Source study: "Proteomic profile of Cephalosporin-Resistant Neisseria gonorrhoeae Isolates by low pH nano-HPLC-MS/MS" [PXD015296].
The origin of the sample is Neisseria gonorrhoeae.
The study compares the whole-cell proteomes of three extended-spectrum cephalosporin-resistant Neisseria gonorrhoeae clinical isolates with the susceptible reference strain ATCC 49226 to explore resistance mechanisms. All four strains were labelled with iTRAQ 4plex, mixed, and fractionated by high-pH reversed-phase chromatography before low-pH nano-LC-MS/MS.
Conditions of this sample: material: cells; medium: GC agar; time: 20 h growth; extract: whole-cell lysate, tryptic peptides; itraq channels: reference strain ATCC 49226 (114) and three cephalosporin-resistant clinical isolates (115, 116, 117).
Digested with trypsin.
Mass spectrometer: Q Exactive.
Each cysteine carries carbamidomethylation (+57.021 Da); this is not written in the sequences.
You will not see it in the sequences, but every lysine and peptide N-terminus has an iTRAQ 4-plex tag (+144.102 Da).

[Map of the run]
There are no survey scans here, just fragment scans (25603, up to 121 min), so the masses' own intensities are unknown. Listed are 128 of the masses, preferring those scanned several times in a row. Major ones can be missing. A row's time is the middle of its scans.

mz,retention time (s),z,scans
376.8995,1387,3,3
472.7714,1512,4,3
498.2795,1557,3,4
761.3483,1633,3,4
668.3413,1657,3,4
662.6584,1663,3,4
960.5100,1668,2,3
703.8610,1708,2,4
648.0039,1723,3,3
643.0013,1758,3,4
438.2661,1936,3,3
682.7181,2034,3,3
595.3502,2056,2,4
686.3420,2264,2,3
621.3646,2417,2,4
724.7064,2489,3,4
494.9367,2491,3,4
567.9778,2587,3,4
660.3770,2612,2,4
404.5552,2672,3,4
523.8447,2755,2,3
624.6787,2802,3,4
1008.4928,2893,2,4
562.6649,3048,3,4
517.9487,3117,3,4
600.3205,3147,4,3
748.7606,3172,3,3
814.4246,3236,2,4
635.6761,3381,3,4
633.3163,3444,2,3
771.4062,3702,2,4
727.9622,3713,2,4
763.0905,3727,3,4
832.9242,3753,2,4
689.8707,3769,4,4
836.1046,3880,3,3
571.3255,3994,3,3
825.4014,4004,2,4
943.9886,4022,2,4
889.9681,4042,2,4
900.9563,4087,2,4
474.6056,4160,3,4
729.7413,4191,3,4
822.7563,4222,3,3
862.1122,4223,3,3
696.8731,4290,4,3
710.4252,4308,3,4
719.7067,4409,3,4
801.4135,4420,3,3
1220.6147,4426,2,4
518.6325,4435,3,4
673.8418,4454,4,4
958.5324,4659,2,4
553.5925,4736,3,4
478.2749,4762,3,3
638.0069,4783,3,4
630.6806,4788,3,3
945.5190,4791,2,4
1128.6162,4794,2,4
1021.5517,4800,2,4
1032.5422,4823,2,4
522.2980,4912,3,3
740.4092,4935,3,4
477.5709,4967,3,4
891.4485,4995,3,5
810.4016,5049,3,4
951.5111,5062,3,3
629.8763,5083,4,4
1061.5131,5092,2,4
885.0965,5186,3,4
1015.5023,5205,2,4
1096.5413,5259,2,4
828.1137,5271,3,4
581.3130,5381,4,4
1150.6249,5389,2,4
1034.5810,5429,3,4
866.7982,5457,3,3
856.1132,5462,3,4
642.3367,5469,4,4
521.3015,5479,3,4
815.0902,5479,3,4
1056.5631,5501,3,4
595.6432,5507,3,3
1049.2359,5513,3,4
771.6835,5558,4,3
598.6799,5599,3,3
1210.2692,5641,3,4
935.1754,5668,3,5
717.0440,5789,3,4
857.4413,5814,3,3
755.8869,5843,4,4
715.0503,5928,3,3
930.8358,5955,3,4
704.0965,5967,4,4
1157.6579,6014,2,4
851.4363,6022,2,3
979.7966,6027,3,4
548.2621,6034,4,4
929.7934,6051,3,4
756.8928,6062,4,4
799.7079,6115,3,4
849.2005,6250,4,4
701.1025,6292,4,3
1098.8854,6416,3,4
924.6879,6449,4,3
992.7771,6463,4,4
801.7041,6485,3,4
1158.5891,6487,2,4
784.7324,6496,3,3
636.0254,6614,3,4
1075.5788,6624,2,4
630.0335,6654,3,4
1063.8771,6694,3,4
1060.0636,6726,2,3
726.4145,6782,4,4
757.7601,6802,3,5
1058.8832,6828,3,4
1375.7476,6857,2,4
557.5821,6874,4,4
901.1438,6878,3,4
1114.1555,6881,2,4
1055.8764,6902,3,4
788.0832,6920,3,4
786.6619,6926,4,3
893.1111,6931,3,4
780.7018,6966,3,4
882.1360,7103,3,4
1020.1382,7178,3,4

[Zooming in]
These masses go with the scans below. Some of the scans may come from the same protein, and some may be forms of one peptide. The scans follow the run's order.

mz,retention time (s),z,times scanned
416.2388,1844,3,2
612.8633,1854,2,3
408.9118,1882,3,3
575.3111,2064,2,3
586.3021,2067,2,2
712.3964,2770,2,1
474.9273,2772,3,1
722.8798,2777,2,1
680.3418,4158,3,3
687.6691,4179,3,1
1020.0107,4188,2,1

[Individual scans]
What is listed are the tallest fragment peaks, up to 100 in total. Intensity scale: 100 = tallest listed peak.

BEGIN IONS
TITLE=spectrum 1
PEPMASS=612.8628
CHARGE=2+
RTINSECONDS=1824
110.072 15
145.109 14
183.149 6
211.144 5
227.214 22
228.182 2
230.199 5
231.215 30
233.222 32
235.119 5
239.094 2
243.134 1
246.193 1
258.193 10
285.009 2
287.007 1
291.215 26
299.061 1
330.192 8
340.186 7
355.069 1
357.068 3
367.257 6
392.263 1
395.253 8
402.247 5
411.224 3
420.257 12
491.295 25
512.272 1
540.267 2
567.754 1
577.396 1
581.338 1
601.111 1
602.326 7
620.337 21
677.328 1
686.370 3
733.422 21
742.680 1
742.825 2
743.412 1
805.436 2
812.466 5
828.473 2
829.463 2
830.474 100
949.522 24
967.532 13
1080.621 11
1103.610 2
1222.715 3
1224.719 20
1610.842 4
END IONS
Sequence: LHPLEAEK
Est. probability: 99%
Other possibilities: none
Source protein: Pyruvate dehydrogenase E1 component (aceE, A0A1D3IEW3)
Fragment annotation:
- 830.474: y6
- 291.215: y1
- 491.295: y3
- 949.522: y7-H2O
- 733.422: y5
- 620.337: y4
- 1224.719: p
- 110.072: imm(H)
- 145.109: cleaved tag
- 967.532: y7
- 420.257: y2
- 258.193: b1
- 395.253: b2
- 602.326: y4-H2O
- 340.186: int PLE
- 183.149: int PL-CO
- 367.257: a2
- 235.119: int HP
- 230.199: a1
- 211.144: int PL
- 402.247: y2-H2O
- 812.466: y6-H2O
- 411.224: int PLEA
- 540.267: int PLEAE
- 243.134: int LE

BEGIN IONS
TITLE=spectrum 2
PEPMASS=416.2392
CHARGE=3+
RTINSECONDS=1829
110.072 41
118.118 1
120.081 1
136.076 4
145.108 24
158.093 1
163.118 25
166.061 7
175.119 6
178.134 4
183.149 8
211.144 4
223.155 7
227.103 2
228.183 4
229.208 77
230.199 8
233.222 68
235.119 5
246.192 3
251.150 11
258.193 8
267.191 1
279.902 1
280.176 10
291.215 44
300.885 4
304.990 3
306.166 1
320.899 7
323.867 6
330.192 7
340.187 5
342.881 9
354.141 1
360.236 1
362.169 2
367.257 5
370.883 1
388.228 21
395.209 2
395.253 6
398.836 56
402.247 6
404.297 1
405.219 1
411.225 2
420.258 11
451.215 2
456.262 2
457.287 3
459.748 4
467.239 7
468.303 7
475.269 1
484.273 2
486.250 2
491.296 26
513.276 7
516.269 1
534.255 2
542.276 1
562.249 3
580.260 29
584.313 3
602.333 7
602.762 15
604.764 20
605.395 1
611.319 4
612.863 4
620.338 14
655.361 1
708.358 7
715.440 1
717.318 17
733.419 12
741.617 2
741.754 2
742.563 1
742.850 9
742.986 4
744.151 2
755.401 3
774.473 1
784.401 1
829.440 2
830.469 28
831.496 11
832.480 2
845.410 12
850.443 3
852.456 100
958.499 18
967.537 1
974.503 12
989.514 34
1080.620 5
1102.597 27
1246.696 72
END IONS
Against scan 1, the neutral mass is about 21.98 Da heavier. The peaks in common include scan 1's b1, b2, y1, y2 and y3. Shifted by that mass: that scan's y5 to 755.401, y6 to 852.456, y7 to 989.514.
Sequence: LHPLEAEK and a sodium ion in place of a proton (+21.982 Da), position not fixed by the fragments
Est. probability: 90%
Other possibilities: none
Source protein: Pyruvate dehydrogenase E1 component (aceE, A0A1D3IEW3)
Fragment annotation:
- 852.456: y6
- 1246.696: p
- 291.215: y1
- 110.072: imm(H)
- 989.514: y7
- 491.296: y3
- 145.108: cleaved tag
- 420.258: y2
- 230.199: a1
- 258.193: b1
- 395.253: b2
- 402.247: y2-H2O
- 367.257: a2
- 562.249: int PLE(+21.98)AE
- 755.401: y5
- 362.169: int PLE(+21.98)
- 605.395: b4
- 405.219: b6-H2O(2+)

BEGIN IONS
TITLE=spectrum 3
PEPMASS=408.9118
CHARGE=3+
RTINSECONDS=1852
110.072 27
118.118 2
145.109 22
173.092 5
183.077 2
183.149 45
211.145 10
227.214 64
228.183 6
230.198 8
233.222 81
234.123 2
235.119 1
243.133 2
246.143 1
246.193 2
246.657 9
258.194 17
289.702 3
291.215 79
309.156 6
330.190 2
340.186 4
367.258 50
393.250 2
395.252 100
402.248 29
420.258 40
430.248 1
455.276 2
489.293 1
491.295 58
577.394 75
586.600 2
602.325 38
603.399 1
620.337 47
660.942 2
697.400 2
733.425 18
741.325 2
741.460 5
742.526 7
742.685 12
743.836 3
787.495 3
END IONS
The same neutral mass as scan 1, at another charge and at about the same time. The peaks in common include that scan's b1, b2, y1, y2, y3, y4 and y5.
Sequence: LHPLEAEK
Est. probability: 99%
Other possibilities: none
Source protein: Pyruvate dehydrogenase E1 component (aceE, A0A1D3IEW3)
Fragment annotation:
- 395.252: b2
- 291.215: y1
- 491.295: y3
- 367.258: a2
- 620.337: y4
- 183.149: int PL-CO
- 420.258: y2
- 602.325: y4-H2O
- 402.248: y2-H2O
- 110.072: imm(H)
- 145.109: cleaved tag
- 733.425: y5
- 258.194: b1
- 211.145: int PL
- 246.657: b3(2+)
- 230.198: a1
- 340.186: int PLE
- 243.133: int LE
- 235.119: int HP

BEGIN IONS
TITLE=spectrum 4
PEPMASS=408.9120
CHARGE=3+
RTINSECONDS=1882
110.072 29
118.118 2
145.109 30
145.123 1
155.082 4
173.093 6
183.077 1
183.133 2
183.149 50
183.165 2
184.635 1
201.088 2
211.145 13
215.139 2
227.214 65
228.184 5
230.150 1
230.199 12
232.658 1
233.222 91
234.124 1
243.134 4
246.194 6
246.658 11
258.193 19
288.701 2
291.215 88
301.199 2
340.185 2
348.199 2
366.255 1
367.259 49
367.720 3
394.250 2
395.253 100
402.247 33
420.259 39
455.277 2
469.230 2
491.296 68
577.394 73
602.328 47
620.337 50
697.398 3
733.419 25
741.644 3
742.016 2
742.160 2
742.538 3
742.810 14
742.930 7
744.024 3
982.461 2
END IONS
The same precursor as scan 3. Shared peaks include that scan's b1, b2, b3(2+), y1, y2, y3, y4 and y5.
Sequence: LHPLEAEK
Est. probability: 99%
Other possibilities: none
Source protein: Pyruvate dehydrogenase E1 component (aceE, A0A1D3IEW3)
Fragment annotation:
- 395.253: b2
- 291.215: y1
- 491.296: y3
- 183.149: int PL-CO
- 620.337: y4
- 367.259: a2
- 602.328: y4-H2O
- 420.259: y2
- 402.247: y2-H2O
- 145.109: cleaved tag
- 110.072: imm(H)
- 733.419: y5
- 258.193: b1
- 211.145: int PL
- 230.199: a1
- 246.658: b3(2+)
- 173.093: int EA-CO
- 243.134: int LE
- 367.720: b5(2+)
- 340.185: int PLE
- 201.088: int EA
- 215.139: int LE-CO
- 183.077: int EA-H2O

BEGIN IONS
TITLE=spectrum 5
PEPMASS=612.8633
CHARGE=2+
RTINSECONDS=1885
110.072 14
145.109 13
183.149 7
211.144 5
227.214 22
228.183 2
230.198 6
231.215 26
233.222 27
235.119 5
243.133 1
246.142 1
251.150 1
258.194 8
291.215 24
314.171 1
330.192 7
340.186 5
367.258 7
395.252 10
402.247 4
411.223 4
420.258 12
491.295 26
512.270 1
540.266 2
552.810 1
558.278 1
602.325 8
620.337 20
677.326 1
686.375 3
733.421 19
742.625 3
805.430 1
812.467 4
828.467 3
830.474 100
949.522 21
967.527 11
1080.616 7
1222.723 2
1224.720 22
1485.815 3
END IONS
The same precursor as scan 1. Recurring here: scan 1's b2, y1, y2, y3, y4, y5, y6 and y7.
Sequence: LHPLEAEK
Est. probability: 99%
Other possibilities: none
Source protein: Pyruvate dehydrogenase E1 component (aceE, A0A1D3IEW3)
Fragment annotation:
- 830.474: y6
- 491.295: y3
- 291.215: y1
- 1224.720: p
- 949.522: y7-H2O
- 620.337: y4
- 733.421: y5
- 110.072: imm(H)
- 145.109: cleaved tag
- 420.258: y2
- 967.527: y7
- 395.252: b2
- 258.194: b1
- 602.325: y4-H2O
- 367.258: a2
- 183.149: int PL-CO
- 230.198: a1
- 235.119: int HP
- 211.144: int PL
- 340.186: int PLE
- 402.247: y2-H2O
- 812.467: y6-H2O
- 411.223: int PLEA
- 540.266: int PLEAE
- 314.171: int LEA
- 243.133: int LE

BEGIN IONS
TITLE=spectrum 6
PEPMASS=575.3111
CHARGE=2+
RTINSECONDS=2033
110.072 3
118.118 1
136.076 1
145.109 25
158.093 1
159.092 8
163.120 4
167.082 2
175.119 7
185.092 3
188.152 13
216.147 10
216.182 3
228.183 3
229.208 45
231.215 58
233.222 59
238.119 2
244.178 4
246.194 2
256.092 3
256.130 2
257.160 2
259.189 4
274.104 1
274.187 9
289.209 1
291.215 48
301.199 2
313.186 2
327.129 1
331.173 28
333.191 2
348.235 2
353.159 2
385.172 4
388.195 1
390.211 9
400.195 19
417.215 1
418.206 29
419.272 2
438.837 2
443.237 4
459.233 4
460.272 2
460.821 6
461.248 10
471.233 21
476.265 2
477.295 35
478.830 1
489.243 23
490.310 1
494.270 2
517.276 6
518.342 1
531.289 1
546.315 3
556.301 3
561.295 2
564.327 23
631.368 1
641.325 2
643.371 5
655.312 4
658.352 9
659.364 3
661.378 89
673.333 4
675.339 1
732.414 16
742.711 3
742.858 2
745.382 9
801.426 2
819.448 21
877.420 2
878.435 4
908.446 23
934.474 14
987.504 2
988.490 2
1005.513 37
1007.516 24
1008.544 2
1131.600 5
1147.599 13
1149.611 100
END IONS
Sequence: ADSAPSWK
Est. probability: 99%
Other possibilities: none
Source protein: Pyruvate dehydrogenase E1 component (aceE, A0A1D3IEW3)
Fragment annotation:
- 1149.611: p
- 661.378: y4
- 291.215: y1
- 477.295: y2
- 418.206: b3
- 331.173: b2
- 145.109: cleaved tag
- 564.327: y3
- 489.243: b4
- 819.448: y6
- 471.233: b4-H2O
- 400.195: b3-H2O
- 732.414: y5
- 934.474: y7
- 188.152: a1
- 216.147: b1
- 461.248: a4
- 274.187: y1-NH3
- 390.211: a3
- 159.092: imm(W)
- 643.371: y4-H2O
- 655.312: b6-H2O
- 673.333: b6
- 185.092: int PS
- 546.315: y3-H2O
- 256.092: int DSA-H2O
- 460.272: y2-NH3
- 167.082: int PS-H2O
- 256.130: int SAP
- 238.119: int SAP-H2O
- 274.104: int DSA

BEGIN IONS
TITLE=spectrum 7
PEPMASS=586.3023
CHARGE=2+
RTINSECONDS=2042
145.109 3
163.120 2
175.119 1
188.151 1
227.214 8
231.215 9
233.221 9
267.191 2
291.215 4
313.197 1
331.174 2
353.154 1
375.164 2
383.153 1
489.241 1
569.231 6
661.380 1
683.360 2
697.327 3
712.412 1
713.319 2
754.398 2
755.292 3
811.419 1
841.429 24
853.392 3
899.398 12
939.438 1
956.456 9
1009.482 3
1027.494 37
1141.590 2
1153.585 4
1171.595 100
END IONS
Sequence: no peptide assigned

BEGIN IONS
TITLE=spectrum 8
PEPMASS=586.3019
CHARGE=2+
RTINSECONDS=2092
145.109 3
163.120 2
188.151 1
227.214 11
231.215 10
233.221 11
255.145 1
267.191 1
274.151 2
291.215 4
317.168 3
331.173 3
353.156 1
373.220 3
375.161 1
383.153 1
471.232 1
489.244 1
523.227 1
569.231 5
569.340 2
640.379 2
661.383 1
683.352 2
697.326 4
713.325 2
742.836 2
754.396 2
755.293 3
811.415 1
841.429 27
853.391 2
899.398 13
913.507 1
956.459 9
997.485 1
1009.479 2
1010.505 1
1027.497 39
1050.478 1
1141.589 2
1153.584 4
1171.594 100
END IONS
Sequence: unidentified

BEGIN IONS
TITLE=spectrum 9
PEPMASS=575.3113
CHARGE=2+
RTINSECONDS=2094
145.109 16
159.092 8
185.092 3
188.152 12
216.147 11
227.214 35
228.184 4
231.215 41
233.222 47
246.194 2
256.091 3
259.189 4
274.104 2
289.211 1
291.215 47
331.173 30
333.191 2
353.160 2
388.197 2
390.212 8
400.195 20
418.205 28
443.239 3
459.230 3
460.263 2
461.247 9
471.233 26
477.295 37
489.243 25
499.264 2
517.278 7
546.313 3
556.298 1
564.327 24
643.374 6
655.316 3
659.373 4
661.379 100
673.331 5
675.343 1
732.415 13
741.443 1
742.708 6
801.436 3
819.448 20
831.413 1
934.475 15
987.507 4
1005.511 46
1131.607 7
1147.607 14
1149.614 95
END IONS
The same precursor as scan 6. The peaks in common include scan 6's b6, y1, y2, y3, y4, y5, y6 and y7.
Sequence: ADSAPSWK
Est. probability: 99%
Other possibilities: none
Source protein: Pyruvate dehydrogenase E1 component (aceE, A0A1D3IEW3)
Fragment annotation:
- 661.379: y4
- 1149.614: p
- 291.215: y1
- 477.295: y2
- 331.173: b2
- 418.205: b3
- 471.233: b4-H2O
- 489.243: b4
- 564.327: y3
- 819.448: y6
- 400.195: b3-H2O
- 145.109: cleaved tag
- 934.475: y7
- 732.415: y5
- 188.152: a1
- 216.147: b1
- 461.247: a4
- 159.092: imm(W)
- 390.212: a3
- 643.374: y4-H2O
- 673.331: b6
- 655.316: b6-H2O
- 546.313: y3-H2O
- 256.091: int DSA-H2O
- 459.230: y7-NH3(2+)
- 185.092: int PS
- 801.436: y6-H2O
- 460.263: y2-NH3
- 274.104: int DSA

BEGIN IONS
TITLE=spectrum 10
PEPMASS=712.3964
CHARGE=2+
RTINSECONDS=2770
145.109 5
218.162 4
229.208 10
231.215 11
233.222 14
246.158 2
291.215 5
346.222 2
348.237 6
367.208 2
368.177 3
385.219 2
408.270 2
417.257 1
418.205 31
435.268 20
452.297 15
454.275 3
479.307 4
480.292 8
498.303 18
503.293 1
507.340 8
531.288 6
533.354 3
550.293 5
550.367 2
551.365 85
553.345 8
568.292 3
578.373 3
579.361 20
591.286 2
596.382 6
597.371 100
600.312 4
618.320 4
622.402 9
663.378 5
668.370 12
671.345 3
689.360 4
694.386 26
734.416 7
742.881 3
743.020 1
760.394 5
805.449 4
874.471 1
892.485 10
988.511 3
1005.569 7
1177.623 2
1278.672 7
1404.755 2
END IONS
Sequence: TGDISAALDSGK via the M+1 peak
Est. probability: 90%
Other possibilities: none
Source protein: Small ribosomal subunit biogenesis GTPase RsgA (rsgA, Q5F633)
Fragment annotation:
- 418.205: b3
- 435.268: y3
- 892.485: y8
- 734.416: y6
- 1005.569: y9
- 531.288: b4
- 348.237: y2
- 291.215: y1
- 550.293: y4
- 760.394: b7
- 663.378: y5
- 145.109: cleaved tag
- 618.320: b5
- 600.312: b5-H2O
- 218.162: a1
- 689.360: b6
- 805.449: y7
- 671.345: b6-H2O
- 988.511: b9
- 246.158: b1
- 1177.623: y11
- 874.471: y8-H2O
- 503.293: y9(2+)
- 417.257: y3-H2O

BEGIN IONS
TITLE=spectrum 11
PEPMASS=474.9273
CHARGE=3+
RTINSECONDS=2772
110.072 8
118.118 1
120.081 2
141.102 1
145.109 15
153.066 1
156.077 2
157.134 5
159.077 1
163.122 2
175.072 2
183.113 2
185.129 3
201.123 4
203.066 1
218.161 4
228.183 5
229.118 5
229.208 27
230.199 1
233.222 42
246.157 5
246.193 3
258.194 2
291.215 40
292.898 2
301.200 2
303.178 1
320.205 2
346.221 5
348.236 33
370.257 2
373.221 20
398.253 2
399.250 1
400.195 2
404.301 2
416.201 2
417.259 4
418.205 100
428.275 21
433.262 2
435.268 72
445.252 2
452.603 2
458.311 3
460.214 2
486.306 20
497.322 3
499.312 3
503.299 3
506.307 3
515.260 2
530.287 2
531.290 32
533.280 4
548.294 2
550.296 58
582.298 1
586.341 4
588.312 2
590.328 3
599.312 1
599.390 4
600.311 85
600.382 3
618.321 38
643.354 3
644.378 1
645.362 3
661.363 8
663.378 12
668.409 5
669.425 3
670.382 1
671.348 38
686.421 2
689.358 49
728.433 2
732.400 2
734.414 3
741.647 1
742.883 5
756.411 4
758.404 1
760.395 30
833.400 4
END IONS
Sequence: TGDISAALDSGK
Est. probability: 99%
Other possibilities: none
Source protein: Small ribosomal subunit biogenesis GTPase RsgA (rsgA, Q5F633)
Fragment annotation:
- 418.205: b3
- 600.311: b5-H2O
- 435.268: y3
- 550.296: y4
- 689.358: b6
- 291.215: y1
- 671.348: b6-H2O
- 618.321: b5
- 348.236: y2
- 531.290: b4
- 760.395: b7
- 145.109: cleaved tag
- 663.378: y5
- 661.363: a6
- 157.134: int AL-CO
- 229.118: int DI
- 246.157: b1
- 201.123: int IS
- 218.161: a1
- 417.259: y3-H2O
- 590.328: a5
- 185.129: int AL
- 734.414: y6
- 732.400: a7
- 175.072: int DS-CO
- 183.113: int IS-H2O
- 400.195: b3-H2O
- 303.178: b2
- 159.077: int SA
- 203.066: int DS
Looks chimeric with: IDLLSM(+15.99)SAHK, charge 3, m/z 473.60; its peaks: b2 373.221, y2 428.275, b3 486.306, y3 499.312, y4 586.341, b4 599.390, b5 686.421

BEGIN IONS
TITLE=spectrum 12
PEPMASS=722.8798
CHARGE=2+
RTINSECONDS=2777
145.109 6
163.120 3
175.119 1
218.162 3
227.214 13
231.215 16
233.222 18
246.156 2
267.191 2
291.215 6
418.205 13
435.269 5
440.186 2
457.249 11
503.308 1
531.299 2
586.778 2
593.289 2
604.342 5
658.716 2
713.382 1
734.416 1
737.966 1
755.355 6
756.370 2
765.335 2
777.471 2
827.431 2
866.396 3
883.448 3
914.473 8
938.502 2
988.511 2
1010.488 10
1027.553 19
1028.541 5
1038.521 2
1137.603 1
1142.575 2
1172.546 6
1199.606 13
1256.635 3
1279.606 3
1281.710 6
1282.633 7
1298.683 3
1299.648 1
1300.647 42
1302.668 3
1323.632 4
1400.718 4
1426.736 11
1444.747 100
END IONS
Relative to scan 11, the neutral mass is about 21.98 Da heavier. Recurring here: scan 11's b1, b3, b4, y1 and y3.
Sequence: TGDISAALDSGK, carrying a sodium ion in place of a proton (+21.982 Da) at an undetermined site
Est. probability: 90%
Other possibilities: none
Source protein: Small ribosomal subunit biogenesis GTPase RsgA (rsgA, Q5F633)
Fragment annotation:
- 1444.747: p
- 1027.553: y9
- 418.205: b3
- 1199.606: y11
- 1010.488: b9
- 914.473: y8
- 291.215: y1
- 145.109: cleaved tag
- 435.269: y3
- 218.162: a1
- 827.431: y7
- 1142.575: y10
- 531.299: b4
- 246.156: b1

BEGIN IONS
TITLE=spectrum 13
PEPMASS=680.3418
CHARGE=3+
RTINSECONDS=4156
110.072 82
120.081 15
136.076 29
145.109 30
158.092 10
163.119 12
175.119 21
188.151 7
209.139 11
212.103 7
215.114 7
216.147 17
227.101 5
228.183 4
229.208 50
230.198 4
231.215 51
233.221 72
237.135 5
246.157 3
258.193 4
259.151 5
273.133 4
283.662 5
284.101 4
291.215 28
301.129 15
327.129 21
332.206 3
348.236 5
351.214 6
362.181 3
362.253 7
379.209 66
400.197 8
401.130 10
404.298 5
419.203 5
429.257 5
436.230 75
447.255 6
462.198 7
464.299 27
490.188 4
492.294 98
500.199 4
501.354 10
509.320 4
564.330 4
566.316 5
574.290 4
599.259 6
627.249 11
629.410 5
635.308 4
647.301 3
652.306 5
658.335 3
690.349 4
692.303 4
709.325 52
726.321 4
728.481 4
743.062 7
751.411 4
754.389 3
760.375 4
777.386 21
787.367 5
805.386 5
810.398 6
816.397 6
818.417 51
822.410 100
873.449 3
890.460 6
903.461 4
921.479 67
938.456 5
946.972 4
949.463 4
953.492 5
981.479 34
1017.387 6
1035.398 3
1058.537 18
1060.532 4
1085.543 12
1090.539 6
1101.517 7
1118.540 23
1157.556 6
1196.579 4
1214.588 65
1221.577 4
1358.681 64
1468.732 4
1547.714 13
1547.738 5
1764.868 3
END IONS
Sequence: AYIPNDYHVLGTDGFGR
Est. probability: 99%
Other possibilities: none
Source protein: Pyruvate dehydrogenase E1 component (aceE, A0A1D3IEW3)
Fragment annotation:
- 822.410: y8
- 492.294: b3
- 110.072: imm(H)
- 436.230: y4
- 921.479: y9
- 379.209: b2
- 709.325: y7
- 818.417: b6
- 981.479: b7
- 145.109: cleaved tag
- 136.076: imm(Y)
- 464.299: a3
- 1118.540: b8
- 327.129: int PND
- 175.119: y1
- 1058.537: y10
- 216.147: b1
- 120.081: imm(F)
- 301.129: int YH
- 1547.714: y14
- 209.139: int HV-CO
- 627.249: int PNDYH
- 158.092: y1-NH3
- 400.197: int YHV
- 1101.517: b8-NH3
- 188.151: a1
- 212.103: int PN
- 215.114: y2-NH3
- 1090.539: a8
- 351.214: a2
- 652.306: y6
- 237.135: int HV
- 419.203: y4-NH3
- 805.386: y8-NH3
- 726.321: int PNDYHV
- 273.133: int YH-CO
- 692.303: y7-NH3
- 903.461: y9-H2O
- 362.181: y3-NH3

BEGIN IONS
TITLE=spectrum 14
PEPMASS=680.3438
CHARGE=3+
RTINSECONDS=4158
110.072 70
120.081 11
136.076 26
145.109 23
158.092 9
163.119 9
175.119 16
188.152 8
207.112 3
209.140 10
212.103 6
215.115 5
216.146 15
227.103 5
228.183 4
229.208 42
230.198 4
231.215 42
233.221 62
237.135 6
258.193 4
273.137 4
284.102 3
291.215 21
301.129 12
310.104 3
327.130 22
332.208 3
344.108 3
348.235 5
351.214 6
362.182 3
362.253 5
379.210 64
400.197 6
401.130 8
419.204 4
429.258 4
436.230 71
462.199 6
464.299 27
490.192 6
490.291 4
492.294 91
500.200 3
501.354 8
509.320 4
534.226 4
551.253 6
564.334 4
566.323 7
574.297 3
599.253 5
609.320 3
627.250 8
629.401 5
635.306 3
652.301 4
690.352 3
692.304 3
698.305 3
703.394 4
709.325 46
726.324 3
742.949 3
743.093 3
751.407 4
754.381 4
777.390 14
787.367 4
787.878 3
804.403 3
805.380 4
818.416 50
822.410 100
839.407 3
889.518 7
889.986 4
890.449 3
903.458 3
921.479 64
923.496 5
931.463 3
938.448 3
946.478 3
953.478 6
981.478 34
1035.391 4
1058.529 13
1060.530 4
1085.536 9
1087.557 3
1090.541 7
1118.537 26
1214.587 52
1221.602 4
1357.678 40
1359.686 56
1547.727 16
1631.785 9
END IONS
Same precursor as scan 13 and at about the same time. Recurring here: scan 13's y1, y4, y6, y7, y8, y9, y10 and y14.
Sequence: AYIPNDYHVLGTDGFGR
Est. probability: 99%
Other possibilities: none
Source protein: Pyruvate dehydrogenase E1 component (aceE, A0A1D3IEW3)
Fragment annotation:
- 822.410: y8
- 492.294: b3
- 436.230: y4
- 110.072: imm(H)
- 379.210: b2
- 921.479: y9
- 818.416: b6
- 709.325: y7
- 981.478: b7
- 464.299: a3
- 1118.537: b8
- 136.076: imm(Y)
- 145.109: cleaved tag
- 327.130: int PND
- 1547.727: y14
- 175.119: y1
- 216.146: b1
- 1058.529: y10
- 301.129: int YH
- 120.081: imm(F)
- 209.140: int HV-CO
- 158.092: y1-NH3
- 627.250: int PNDYH
- 188.152: a1
- 1090.541: a8
- 953.478: a7
- 237.135: int HV
- 351.214: a2
- 400.197: int YHV
- 212.103: int PN
- 490.192: int PNDY
- 551.253: y5
- 215.115: y2-NH3
- 419.204: y4-NH3
- 652.301: y6
- 1221.602: y11
- 273.137: int YH-CO
- 534.226: y5-NH3
- 805.380: y8-NH3
- 703.394: b5
- 804.403: y8-H2O
- 726.324: int PNDYHV
- 362.182: y3-NH3
- 692.304: y7-NH3

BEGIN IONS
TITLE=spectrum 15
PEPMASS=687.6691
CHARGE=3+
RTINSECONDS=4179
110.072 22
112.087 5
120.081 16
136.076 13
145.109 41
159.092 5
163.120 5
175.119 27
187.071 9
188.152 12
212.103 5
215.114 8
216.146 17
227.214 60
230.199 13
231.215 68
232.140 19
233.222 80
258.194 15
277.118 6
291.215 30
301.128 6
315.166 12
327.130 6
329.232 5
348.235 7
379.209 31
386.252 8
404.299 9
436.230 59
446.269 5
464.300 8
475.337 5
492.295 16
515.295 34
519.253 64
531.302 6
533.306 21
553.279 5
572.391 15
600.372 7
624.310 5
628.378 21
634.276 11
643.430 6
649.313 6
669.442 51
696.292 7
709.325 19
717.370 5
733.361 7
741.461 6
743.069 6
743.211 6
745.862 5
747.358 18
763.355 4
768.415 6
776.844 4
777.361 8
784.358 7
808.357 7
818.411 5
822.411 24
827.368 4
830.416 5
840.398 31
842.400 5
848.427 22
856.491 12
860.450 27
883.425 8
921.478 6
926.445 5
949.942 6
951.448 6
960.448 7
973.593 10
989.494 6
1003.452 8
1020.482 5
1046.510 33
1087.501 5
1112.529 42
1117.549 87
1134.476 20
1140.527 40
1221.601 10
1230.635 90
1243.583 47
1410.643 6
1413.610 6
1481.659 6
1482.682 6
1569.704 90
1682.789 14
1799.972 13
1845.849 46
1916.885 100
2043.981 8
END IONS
Against scan 14, this peptide measures about 21.98 Da heavier. Shared peaks include that scan's b2, b3, y1, y4, y7, y8, y9 and y11. Shifted by that mass: that scan's b6 to 840.398, b8 to 1140.527, y14 to 1569.704.
Sequence: AYIPNDYHVLGTDGFGR + a sodium ion in place of a proton (+21.982 Da) (site open)
Est. probability: 90%
Other possibilities: none
Source protein: Pyruvate dehydrogenase E1 component (aceE, A0A1D3IEW3)
Fragment annotation:
- 1569.704: y14
- 436.230: y4
- 1845.849: y16
- 1112.529: a8
- 145.109: cleaved tag
- 1140.527: b8
- 379.209: b2
- 840.398: b6
- 175.119: y1
- 822.411: y8
- 110.072: imm(H)
- 709.325: y7
- 232.140: y2
- 747.358: b12-NH3(2+)
- 216.146: b1
- 492.295: b3
- 120.081: imm(F)
- 1682.789: b14
- 136.076: imm(Y)
- 188.152: a1
- 1221.601: y11
- 215.114: y2-NH3
- 464.300: a3
- 921.478: y9
- 112.087: imm(R-NH3)
- 776.844: y14-NH3(2+)

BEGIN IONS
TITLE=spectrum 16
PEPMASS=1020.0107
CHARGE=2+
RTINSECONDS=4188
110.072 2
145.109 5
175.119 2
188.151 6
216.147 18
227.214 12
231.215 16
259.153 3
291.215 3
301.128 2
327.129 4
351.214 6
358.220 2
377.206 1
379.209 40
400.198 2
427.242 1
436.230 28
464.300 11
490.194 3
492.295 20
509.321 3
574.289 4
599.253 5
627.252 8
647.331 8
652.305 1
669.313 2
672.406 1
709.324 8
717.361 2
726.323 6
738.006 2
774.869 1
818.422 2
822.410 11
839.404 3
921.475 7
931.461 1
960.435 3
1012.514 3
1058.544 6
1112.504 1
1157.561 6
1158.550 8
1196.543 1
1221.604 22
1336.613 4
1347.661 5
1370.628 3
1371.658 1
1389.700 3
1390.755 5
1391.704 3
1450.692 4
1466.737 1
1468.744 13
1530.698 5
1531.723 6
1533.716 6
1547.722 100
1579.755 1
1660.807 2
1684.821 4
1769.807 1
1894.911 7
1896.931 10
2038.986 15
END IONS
Same neutral mass as scan 14, in a different charge state and at about the same time. Shared peaks include that scan's y4, y6, y7, y8, y9, y10, y11 and y14.
Sequence: AYIPNDYHVLGTDGFGR
Est. probability: 99%
Other possibilities: none
Source protein: Pyruvate dehydrogenase E1 component (aceE, A0A1D3IEW3)
Fragment annotation:
- 1547.722: y14
- 379.209: b2
- 436.230: y4
- 1221.604: y11
- 492.295: b3
- 216.147: b1
- 464.300: a3
- 822.410: y8
- 627.252: int PNDYH
- 709.324: y7
- 921.475: y9
- 726.323: int PNDYHV
- 188.151: a1
- 351.214: a2
- 1058.544: y10
- 145.109: cleaved tag
- 1530.698: y14-NH3
- 327.129: int PND
- 1336.613: y12
- 490.194: int PNDY
- 818.422: b6
- 301.128: int YH
- 1660.807: b14
- 400.198: int YHV
- 175.119: y1
- 110.072: imm(H)
- 652.305: y6

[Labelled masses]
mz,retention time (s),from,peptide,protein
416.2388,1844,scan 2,"LHPLEAEK plus a sodium ion in place of a proton (+21.982 Da), site not determined",aceE
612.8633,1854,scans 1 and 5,LHPLEAEK,aceE
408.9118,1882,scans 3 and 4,LHPLEAEK,aceE
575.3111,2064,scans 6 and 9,ADSAPSWK,aceE
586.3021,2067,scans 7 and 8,unknown,-
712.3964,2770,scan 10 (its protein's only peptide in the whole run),TGDISAALDSGK via the M+1 peak,rsgA (rests on one peptide)
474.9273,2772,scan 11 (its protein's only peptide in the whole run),TGDISAALDSGK,rsgA (rests on one peptide)
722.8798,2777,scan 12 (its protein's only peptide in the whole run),"TGDISAALDSGK and a sodium ion in place of a proton (+21.982 Da), position not fixed by the fragments",rsgA (rests on one peptide)
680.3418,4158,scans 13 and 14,AYIPNDYHVLGTDGFGR,aceE
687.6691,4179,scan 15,AYIPNDYHVLGTDGFGR + a sodium ion in place of a proton (+21.982 Da) (site open),aceE
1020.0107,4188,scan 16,AYIPNDYHVLGTDGFGR,aceE

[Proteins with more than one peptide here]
- Scans 1, 2, 3, 4, 5, 6, 9, 13, 14, 15 and 16: 3 peptides of Pyruvate dehydrogenase E1 component (aceE, A0A1D3IEW3). These scans cover residues 777-784, 815-831 and 879-886 of its 887 residues.